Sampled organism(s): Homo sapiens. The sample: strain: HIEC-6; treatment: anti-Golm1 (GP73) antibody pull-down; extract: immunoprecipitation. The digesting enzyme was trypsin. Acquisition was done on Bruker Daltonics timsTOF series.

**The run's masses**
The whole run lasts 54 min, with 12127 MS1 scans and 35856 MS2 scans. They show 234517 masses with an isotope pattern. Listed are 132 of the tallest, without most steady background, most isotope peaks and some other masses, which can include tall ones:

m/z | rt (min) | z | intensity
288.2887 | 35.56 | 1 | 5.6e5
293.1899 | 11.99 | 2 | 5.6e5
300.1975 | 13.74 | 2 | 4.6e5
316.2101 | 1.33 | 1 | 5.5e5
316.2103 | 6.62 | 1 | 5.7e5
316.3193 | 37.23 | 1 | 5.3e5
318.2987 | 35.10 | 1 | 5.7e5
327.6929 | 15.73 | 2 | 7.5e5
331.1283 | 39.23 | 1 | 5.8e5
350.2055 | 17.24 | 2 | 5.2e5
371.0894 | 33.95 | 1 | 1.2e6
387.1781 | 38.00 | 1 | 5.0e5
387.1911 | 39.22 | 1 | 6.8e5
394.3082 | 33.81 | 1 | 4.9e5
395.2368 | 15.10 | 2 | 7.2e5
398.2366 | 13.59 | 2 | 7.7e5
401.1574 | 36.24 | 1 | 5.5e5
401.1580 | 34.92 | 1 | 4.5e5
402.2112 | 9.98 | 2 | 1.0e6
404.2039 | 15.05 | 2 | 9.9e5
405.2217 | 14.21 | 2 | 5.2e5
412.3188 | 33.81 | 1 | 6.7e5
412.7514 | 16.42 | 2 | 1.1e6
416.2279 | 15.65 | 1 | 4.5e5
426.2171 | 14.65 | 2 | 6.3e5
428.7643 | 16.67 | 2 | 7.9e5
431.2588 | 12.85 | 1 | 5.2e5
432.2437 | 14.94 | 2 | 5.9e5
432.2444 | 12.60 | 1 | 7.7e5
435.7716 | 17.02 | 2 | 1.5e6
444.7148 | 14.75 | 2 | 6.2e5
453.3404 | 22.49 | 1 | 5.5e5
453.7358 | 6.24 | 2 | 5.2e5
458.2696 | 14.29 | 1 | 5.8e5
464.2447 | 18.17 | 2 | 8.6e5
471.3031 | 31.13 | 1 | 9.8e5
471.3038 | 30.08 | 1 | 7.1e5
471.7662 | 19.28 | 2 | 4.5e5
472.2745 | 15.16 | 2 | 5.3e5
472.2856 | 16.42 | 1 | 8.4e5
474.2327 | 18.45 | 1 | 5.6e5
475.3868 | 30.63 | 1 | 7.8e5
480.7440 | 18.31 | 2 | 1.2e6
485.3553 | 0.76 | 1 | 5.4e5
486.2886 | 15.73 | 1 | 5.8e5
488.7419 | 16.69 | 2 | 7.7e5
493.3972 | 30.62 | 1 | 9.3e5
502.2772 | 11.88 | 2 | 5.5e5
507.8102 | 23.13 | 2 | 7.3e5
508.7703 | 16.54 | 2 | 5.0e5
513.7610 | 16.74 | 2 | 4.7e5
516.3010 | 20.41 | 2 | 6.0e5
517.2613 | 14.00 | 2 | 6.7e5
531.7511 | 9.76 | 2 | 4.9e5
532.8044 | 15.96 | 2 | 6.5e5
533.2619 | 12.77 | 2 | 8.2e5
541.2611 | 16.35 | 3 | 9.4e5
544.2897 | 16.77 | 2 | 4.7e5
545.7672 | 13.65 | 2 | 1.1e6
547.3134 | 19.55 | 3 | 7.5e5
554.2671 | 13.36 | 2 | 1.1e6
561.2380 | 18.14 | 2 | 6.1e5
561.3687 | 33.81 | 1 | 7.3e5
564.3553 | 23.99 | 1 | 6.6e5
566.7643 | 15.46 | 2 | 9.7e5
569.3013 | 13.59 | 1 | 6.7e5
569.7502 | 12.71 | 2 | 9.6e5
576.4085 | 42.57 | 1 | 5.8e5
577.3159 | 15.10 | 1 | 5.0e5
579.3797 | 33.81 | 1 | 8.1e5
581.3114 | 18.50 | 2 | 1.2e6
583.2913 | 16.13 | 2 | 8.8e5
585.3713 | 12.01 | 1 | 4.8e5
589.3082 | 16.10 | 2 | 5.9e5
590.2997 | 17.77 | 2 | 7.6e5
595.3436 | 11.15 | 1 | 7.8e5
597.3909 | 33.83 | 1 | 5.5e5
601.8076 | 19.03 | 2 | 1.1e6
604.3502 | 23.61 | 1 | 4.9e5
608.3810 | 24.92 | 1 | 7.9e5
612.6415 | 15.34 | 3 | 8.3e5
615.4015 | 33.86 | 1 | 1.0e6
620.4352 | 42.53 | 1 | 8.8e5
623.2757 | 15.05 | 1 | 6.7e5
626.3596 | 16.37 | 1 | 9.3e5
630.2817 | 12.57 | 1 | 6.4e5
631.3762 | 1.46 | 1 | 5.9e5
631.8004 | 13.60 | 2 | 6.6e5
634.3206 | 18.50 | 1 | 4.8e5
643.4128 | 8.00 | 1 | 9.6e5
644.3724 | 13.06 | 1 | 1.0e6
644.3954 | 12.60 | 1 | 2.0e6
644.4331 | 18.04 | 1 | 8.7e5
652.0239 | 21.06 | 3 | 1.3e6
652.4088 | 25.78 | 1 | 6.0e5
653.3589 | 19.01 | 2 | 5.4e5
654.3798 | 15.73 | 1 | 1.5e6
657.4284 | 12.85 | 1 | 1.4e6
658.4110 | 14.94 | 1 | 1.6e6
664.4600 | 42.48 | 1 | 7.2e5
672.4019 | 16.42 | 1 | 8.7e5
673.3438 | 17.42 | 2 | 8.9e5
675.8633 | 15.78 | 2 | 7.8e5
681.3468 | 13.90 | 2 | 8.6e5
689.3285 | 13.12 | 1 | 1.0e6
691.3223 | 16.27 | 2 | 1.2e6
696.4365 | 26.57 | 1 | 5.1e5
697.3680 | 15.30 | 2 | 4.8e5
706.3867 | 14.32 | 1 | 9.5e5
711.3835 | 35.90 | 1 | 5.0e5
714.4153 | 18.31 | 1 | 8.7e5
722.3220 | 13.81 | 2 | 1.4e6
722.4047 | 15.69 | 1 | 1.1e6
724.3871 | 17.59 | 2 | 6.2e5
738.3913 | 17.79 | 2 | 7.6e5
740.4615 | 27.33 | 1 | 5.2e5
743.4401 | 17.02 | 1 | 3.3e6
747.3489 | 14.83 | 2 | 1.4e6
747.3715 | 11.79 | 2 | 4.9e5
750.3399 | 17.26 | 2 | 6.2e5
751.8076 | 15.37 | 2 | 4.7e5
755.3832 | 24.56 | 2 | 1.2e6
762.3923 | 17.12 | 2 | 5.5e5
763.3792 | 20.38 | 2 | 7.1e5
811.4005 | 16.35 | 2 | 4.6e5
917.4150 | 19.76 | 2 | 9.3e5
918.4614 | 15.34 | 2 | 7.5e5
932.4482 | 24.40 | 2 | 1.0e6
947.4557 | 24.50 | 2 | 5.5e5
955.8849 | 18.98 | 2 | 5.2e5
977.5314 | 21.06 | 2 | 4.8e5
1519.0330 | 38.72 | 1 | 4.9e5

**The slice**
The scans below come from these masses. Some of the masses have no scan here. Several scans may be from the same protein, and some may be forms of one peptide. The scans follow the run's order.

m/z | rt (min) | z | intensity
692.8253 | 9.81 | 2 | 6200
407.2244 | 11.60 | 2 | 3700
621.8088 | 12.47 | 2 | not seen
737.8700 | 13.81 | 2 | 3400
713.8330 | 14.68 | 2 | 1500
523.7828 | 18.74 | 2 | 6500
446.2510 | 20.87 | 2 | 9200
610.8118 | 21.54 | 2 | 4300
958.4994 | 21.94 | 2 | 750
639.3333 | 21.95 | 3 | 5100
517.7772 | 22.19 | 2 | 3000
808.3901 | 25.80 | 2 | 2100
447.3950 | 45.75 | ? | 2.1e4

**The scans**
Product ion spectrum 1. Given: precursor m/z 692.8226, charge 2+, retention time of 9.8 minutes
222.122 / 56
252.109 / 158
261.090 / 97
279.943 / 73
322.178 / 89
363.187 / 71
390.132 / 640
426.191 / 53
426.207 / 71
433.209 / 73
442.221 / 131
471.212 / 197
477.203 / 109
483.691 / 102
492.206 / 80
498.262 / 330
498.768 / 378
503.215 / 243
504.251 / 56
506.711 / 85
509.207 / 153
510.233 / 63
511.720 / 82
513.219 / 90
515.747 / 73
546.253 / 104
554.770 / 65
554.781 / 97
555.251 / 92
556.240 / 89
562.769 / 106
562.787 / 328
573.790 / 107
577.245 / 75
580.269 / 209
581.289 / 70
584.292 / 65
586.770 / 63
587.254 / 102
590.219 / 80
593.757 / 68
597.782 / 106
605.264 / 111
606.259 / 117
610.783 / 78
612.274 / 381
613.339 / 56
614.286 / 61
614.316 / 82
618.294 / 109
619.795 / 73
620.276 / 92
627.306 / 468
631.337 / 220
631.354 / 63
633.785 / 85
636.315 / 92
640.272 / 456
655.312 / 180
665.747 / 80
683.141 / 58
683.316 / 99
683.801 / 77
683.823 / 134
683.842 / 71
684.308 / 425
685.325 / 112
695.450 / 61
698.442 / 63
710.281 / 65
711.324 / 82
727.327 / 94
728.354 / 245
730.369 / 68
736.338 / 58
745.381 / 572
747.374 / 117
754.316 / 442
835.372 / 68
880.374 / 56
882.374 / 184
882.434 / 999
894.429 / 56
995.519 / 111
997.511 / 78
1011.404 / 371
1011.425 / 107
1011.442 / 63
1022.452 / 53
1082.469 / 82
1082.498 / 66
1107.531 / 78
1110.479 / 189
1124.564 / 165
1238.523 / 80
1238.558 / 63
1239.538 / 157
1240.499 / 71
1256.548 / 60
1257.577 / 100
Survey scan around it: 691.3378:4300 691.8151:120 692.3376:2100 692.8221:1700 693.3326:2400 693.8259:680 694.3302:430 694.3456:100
Proposed peptide: MEELHNQEVQK
Confidence in the match: high
What each peak is: y5 631.337, y6 745.381, y7 882.434, y8 995.519, y8^2+ 498.262, y9 1124.564, y9^2+ 562.787, y10^2+ 627.306, b2 261.090, b3 390.132, b4 503.215, b5 640.272, b6 754.316, b7 882.374, b8 1011.425, b9 1110.479, b10 1238.558, y5-NH3 614.316, y6-NH3 728.354, y7-NH3^2+ 433.209, y9-NH3 1107.531, y10-H2O^2+ 618.294, a5 612.274, prec-H2O^2+ 683.823, prec-NH3^2+ 684.308, internal HN 252.109, internal HNQE 509.207, y8^2+ 13C 498.768

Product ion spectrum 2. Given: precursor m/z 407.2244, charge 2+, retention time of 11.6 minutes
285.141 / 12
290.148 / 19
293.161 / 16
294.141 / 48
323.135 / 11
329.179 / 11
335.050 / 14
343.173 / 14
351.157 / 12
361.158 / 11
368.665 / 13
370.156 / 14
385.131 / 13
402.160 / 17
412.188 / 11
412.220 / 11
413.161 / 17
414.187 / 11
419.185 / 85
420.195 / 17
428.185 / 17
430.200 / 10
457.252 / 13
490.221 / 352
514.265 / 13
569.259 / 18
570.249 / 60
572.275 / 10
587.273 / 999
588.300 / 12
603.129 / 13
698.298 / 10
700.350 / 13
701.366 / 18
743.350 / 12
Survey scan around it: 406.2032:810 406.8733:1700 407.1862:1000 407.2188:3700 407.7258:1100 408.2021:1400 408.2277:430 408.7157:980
Proposed peptide: ILPAEDR
Confidence in the match: high
What each peak is: y3 419.185, y4 490.221, y5 587.273, y5^2+ 294.141, y6 700.350, y3-NH3 402.160, y5-H2O 569.259, y5-NH3 570.249, internal PAED 413.161

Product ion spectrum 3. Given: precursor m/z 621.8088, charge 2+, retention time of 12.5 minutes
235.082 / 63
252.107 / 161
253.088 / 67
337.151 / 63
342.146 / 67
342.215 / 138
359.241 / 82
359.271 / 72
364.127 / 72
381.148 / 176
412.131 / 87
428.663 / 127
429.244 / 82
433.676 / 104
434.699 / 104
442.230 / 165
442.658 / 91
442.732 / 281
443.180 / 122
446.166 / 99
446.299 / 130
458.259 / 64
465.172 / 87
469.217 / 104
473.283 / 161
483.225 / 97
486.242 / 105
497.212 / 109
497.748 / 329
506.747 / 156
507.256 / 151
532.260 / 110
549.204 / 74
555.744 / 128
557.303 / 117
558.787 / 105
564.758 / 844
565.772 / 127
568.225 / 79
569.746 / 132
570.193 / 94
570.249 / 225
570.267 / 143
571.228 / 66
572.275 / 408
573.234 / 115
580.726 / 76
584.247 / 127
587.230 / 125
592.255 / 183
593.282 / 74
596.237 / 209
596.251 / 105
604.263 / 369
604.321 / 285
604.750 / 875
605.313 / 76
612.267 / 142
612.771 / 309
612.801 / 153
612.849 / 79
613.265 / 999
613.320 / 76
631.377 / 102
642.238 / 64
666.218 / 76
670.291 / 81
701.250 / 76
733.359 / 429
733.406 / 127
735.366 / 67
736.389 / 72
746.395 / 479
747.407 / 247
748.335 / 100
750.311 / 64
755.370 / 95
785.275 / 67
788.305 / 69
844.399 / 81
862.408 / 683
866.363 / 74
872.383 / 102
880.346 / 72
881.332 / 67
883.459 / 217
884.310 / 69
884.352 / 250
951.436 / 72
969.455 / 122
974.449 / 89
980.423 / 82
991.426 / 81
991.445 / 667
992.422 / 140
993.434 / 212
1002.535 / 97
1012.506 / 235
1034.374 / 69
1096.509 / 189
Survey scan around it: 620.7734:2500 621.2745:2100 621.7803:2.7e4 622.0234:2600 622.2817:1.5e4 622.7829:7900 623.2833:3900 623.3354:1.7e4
Proposed peptide: VMEHDGQSLVK
Confidence in the match: high
What each peak is: y3 359.271, y4 446.299, y6 631.377, y7 746.395, y8 883.459, y8^2+ 442.230, y9 1012.506, y9^2+ 506.747, y10^2+ 572.275, b4 497.212, b8 884.352, b10 1096.509, y9-H2O^2+ 497.748, b3-H2O 342.146, b8-H2O 866.363, b8-H2O^2+ 433.676, b9-NH3 980.423, a4 469.217, prec-H2O^2+ 612.801
Probable second peptide in the scan: NHEEEMNALR [z=2] - b2 252.107, y3 359.241, b3 381.148, y4 473.283, y5 604.321, y6 733.359, y7 862.408, y8 991.445

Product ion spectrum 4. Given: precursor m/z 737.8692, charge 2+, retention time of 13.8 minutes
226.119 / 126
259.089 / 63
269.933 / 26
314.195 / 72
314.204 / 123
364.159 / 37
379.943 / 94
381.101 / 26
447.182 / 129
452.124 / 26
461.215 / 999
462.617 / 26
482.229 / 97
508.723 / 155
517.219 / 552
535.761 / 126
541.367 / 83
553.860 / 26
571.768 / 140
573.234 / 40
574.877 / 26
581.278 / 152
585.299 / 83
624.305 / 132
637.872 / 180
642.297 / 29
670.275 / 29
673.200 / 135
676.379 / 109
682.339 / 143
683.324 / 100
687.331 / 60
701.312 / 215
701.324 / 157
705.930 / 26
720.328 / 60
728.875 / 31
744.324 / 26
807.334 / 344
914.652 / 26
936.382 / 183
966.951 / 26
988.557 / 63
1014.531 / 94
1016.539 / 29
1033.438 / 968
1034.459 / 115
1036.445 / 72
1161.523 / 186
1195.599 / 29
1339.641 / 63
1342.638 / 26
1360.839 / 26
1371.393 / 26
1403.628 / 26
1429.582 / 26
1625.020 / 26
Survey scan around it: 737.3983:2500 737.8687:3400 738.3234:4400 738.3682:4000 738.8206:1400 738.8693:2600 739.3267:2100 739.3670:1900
Proposed peptide: TVIKPESC[Carbamidomethyl]VPC[Carbamidomethyl]GK
Confidence in the match: high
What each peak is: y3 364.159, y4 461.215, y6 720.328, y7 807.334, y8 936.382, y9 1033.438, y9^2+ 517.219, y10 1161.523, y10^2+ 581.278, y12^2+ 687.331, b3 314.204, b9 1014.531, prec-H2O^2+ 728.875, internal PESC[Carbamidomethyl]VP 670.275

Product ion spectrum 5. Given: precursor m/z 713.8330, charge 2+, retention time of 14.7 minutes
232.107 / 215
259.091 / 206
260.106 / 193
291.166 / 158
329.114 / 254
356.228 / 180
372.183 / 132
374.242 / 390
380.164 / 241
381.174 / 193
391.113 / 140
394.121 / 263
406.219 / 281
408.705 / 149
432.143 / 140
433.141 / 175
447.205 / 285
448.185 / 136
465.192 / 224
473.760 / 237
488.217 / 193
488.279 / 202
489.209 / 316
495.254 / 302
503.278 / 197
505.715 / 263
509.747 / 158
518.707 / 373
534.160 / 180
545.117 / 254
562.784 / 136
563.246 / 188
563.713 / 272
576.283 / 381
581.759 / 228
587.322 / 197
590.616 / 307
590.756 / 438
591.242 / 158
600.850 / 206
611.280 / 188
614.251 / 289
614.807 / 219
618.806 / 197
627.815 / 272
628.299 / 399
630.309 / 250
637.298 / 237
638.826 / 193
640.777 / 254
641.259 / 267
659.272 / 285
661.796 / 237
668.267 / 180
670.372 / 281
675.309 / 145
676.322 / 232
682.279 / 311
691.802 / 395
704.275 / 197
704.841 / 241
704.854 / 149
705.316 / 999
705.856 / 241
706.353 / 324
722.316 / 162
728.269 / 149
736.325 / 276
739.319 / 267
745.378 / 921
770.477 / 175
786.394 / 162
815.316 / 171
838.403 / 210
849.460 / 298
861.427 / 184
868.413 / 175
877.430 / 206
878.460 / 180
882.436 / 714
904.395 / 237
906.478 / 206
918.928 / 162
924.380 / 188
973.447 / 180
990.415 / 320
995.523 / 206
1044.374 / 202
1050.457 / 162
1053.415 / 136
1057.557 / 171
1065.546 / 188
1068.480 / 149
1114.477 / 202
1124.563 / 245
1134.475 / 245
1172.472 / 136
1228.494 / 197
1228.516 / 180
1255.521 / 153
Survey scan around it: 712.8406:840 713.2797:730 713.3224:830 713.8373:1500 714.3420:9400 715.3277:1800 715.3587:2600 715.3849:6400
Against scan 1, this peptide measures about 42.02 Da heavier. The peaks in common include scan 1's y6, y7, y8, y9 and y9^2+. Shifted by that mass: that scan's b3 to 432.143, b5 to 682.279, b7 to 924.380.
Proposed peptide: [Acetyl]-MEELHNQEVQK
Confidence in the match: medium
What each peak is: y3 374.242, y4 503.278, y6 745.378, y7 882.436, y8 995.523, y9 1124.563, y9^2+ 562.784, b3 432.143, b5 682.279, b7 924.380, b8 1053.415, b10^2+ 640.777, y3-H2O 356.228, b8-NH3^2+ 518.707, b9-H2O 1134.475, prec-NH3^2+ 705.316, internal HNQ 380.164

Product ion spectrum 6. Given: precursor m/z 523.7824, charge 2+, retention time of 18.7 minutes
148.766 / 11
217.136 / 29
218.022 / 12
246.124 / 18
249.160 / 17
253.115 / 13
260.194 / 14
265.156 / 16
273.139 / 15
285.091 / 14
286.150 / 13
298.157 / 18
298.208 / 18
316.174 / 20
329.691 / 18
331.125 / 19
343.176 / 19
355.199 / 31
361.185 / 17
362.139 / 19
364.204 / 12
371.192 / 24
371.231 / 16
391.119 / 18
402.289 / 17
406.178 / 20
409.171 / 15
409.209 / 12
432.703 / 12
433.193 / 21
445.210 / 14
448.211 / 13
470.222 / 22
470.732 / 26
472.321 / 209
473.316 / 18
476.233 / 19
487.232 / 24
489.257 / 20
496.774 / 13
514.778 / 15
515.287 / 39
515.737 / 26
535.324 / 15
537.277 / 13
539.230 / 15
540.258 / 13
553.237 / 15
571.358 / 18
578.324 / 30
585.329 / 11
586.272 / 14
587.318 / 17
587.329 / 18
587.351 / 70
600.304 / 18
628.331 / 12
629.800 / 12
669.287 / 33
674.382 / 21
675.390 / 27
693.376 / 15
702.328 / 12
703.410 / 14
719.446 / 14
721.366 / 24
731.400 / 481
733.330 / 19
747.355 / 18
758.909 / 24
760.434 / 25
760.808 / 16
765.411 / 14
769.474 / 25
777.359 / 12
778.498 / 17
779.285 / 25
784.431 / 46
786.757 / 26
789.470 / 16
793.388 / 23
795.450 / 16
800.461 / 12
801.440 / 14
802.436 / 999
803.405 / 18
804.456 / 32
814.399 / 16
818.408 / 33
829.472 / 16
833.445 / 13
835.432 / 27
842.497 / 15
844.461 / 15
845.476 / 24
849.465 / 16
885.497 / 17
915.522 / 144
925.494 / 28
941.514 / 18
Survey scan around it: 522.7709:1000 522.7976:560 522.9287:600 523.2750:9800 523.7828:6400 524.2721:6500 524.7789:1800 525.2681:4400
Proposed peptide: MLAGSDAIIR
Confidence in the match: high
What each peak is: y4 472.321, y5 587.351, y6 674.382, y7 731.400, y8 802.436, y9 915.522, b3 316.174, y8-H2O 784.431, b3-H2O 298.157, a2 217.136, prec-H2O^2+ 514.778, internal AGSD 331.125

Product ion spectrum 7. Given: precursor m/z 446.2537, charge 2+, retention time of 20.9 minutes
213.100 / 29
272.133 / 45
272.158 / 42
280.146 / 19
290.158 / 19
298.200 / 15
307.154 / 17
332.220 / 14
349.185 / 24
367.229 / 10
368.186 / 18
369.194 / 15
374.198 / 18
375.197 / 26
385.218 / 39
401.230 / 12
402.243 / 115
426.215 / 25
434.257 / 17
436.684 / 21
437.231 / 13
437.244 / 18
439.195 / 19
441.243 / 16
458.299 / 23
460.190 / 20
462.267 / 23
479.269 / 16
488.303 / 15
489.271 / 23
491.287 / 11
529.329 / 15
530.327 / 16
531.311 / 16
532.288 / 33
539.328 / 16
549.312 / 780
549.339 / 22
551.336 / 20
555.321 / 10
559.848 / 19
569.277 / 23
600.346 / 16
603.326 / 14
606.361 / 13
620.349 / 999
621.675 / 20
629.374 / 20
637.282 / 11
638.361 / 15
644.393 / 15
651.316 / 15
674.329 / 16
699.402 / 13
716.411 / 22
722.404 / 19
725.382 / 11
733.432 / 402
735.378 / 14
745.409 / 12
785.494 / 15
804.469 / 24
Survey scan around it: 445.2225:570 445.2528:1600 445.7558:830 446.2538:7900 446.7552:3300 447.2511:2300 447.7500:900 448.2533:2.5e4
Proposed peptide: SALAFLNR
Confidence in the match: high
What each peak is: y3 402.243, y4 549.312, y5 620.349, y6 733.432, y7 804.469, b3 272.158, y2-NH3 272.133, y3-NH3 385.218, y4-NH3 532.288, y5-NH3 603.326, y6-NH3 716.411, prec-H2O^2+ 437.244

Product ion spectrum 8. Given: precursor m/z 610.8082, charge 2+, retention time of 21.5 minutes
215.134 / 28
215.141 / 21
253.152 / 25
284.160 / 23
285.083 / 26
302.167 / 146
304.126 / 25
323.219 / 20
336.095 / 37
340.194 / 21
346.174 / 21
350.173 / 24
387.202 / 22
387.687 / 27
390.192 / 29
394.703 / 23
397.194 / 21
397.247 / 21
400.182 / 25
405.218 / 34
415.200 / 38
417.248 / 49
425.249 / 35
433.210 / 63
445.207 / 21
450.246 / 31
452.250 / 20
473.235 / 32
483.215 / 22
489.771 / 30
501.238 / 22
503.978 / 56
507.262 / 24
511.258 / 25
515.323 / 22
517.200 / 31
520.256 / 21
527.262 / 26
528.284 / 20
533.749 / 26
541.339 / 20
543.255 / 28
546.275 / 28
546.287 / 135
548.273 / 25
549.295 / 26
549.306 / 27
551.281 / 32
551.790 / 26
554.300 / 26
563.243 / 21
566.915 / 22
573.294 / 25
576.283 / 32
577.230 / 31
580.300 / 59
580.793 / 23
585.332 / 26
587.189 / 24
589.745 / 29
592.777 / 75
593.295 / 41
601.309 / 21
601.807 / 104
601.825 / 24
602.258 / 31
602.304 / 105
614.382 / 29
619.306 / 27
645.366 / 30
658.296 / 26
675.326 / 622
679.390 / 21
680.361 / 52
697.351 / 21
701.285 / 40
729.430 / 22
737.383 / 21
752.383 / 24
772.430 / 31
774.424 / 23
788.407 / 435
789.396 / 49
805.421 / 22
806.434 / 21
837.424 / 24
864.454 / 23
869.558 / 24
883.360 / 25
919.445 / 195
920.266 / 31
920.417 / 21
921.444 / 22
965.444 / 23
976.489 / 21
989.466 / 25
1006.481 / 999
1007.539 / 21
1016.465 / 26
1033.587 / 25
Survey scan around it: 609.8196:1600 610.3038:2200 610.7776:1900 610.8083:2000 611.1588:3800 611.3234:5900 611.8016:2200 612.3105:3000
Proposed peptide: TLSMIEEEIR
Confidence in the match: high
What each peak is: y3 417.248, y6 788.407, y6^2+ 394.703, y7 919.445, y8 1006.481, b2 215.141, b3 302.167, b4 433.210, b5 546.287, b6 675.326, y5-NH3 658.296, y8-NH3 989.466, y9-H2O^2+ 551.281, b3-H2O 284.160, b4-H2O 415.200, b5-H2O 528.284, prec-H2O^2+ 601.807, prec-NH3^2+ 602.304

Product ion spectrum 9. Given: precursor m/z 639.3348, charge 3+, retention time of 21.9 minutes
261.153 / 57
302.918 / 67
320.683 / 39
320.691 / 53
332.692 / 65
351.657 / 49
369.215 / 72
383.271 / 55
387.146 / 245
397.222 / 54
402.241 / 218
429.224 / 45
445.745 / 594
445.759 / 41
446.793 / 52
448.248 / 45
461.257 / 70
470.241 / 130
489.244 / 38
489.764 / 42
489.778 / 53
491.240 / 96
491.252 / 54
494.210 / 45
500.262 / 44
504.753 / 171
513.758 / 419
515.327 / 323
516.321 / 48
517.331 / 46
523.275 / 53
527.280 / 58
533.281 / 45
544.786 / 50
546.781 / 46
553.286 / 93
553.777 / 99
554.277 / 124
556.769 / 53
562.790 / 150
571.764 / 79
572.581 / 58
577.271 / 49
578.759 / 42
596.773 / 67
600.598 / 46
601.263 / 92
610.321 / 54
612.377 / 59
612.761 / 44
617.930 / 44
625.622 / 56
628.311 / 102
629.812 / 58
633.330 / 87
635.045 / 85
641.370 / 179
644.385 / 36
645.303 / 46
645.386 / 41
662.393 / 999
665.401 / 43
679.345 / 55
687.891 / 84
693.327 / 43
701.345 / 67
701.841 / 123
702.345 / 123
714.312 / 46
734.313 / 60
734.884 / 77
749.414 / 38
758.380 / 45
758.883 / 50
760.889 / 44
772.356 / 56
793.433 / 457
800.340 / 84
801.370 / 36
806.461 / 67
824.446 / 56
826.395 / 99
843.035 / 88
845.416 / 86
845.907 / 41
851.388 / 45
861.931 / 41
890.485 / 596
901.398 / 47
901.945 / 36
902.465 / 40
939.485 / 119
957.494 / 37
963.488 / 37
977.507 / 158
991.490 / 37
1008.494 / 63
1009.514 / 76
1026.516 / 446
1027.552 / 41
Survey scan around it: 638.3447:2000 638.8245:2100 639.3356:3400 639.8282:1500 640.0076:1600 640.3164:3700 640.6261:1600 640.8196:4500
Proposed peptide: IIRQEPSDSPMFIINR
Confidence in the match: high
What each peak is: y3 402.241, y4 515.327, y5 662.393, y6 793.433, y6^2+ 397.222, y7 890.485, y7^2+ 445.745, y8 977.507, y9^2+ 546.781, y14^2+ 845.416, y15^2+ 901.945, b3 383.271, b5^2+ 320.691, b6^2+ 369.215, b7 824.446, b8 939.485, b8^2+ 470.241, b9 1026.516, b9^2+ 513.758, b12^2+ 701.345, y11-H2O^2+ 629.812, b7-H2O 806.461, b9-H2O 1008.494, b9-H2O^2+ 504.753, b10-H2O^2+ 553.286, b10-NH3^2+ 553.777, prec-H2O^3+ 633.330, internal PSDS 387.146, b10-NH3^2+ 13C 554.277

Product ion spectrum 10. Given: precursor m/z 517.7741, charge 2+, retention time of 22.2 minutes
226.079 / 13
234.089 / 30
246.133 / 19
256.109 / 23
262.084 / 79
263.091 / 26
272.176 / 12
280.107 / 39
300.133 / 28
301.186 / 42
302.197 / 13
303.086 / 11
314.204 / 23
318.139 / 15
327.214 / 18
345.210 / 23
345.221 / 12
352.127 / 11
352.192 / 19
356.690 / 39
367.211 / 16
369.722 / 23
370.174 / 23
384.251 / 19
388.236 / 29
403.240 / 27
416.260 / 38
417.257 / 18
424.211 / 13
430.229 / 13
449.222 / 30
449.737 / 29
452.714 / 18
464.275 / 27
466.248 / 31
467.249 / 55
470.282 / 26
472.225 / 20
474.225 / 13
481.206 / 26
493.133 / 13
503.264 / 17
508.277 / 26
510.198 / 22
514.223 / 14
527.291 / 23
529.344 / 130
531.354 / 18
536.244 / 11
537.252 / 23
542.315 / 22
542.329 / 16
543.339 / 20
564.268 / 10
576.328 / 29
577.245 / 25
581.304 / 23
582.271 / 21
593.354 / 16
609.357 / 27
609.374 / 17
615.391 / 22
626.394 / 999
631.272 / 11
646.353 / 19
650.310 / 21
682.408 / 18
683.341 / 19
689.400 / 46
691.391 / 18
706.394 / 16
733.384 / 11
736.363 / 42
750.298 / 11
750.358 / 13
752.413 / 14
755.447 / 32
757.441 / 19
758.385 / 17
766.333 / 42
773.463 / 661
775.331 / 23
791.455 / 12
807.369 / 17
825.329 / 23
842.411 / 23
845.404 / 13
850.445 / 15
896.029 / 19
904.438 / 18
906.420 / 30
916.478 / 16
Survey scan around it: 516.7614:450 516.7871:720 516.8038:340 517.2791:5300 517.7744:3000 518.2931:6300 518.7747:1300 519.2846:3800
Proposed peptide: TC[Carbamidomethyl]FPLAGLR
Confidence in the match: high
What each peak is: y3 345.221, y4 416.260, y5 529.344, y6 626.394, y7 773.463, y8^2+ 467.249, b2 262.084, y3-H2O 327.214, y6-NH3 609.374, b8-H2O 842.411, a2 234.089

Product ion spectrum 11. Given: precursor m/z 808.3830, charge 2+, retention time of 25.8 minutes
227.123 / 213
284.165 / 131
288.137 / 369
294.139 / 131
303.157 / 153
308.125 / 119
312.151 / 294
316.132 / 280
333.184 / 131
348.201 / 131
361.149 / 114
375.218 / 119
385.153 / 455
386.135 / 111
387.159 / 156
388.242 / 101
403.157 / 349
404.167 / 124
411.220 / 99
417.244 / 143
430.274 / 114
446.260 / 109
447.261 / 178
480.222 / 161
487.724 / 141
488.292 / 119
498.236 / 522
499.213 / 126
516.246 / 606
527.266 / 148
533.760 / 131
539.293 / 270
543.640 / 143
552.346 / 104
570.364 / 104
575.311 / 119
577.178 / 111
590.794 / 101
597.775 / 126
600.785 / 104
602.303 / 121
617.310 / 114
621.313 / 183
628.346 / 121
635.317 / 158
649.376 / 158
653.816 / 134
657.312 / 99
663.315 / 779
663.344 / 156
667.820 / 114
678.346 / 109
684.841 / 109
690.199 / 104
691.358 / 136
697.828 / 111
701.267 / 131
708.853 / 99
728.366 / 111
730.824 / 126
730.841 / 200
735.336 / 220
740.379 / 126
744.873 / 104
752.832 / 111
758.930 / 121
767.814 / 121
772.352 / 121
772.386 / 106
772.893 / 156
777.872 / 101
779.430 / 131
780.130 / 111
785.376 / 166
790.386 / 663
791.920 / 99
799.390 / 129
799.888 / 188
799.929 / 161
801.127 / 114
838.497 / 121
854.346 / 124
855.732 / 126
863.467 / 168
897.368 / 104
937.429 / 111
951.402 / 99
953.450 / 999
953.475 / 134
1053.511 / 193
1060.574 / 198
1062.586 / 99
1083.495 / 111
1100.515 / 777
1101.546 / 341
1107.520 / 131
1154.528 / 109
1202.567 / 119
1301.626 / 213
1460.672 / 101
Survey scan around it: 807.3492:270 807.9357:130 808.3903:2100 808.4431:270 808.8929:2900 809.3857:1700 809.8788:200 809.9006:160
Proposed peptide: [Acetyl]-LC[Carbamidomethyl]SLFYTNEEVAK
Confidence in the match: fairly high
What each peak is: y4 446.260, y5 575.311, y7 790.386, y8 953.450, y9 1100.515, y12 1460.672, y12^2+ 730.841, b2 316.132, b3 403.157, b4 516.246, b5 663.315, y7-H2O 772.386, y9-NH3 1083.495, b3-H2O 385.153, b4-H2O 498.236, a2 288.137, a5 635.317, prec-H2O^2+ 799.390, prec-NH3^2+ 799.888

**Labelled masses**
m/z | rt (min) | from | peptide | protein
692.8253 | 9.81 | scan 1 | MEELHNQEVQK | NONO
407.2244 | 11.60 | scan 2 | ILPAEDR | PALM2AKAP2
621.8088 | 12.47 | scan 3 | VMEHDGQSLVK | ITPRID2
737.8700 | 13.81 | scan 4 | TVIKPESC[Carbamidomethyl]VPC[Carbamidomethyl]GK | RACGAP1
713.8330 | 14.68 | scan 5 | [Acetyl]-MEELHNQEVQK (uncertain) | NONO, if the peptide is right
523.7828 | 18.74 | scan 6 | MLAGSDAIIR | ARHGEF17
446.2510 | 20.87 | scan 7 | SALAFLNR | RACGAP1
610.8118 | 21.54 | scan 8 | TLSMIEEEIR | PALM2AKAP2
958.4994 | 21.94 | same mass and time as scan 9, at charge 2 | IIRQEPSDSPMFIINR | DSG1, a contaminant
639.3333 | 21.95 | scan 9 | IIRQEPSDSPMFIINR | DSG1, a contaminant
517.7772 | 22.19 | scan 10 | TC[Carbamidomethyl]FPLAGLR | ARHGEF17
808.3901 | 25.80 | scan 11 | [Acetyl]-LC[Carbamidomethyl]SLFYTNEEVAK | MATR3
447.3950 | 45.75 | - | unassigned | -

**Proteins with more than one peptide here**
- Scans 2 and 8: 2 peptides of PALM2-AKAP2 fusion protein (PALM2AKAP2, Q9Y2D5). These scans cover residues 874-880 and 949-958 of its 1103 residues.
- Scans 4 and 7: 2 peptides of Rac GTPase-activating protein 1 (RACGAP1, Q9H0H5). These scans cover residues 123-130 and 293-305 of its 632 residues.
- Scans 6 and 10: 2 peptides of Rho guanine nucleotide exchange factor 17 (ARHGEF17, Q96PE2). These scans cover residues 175-183 and 1906-1915 of its 2063 residues.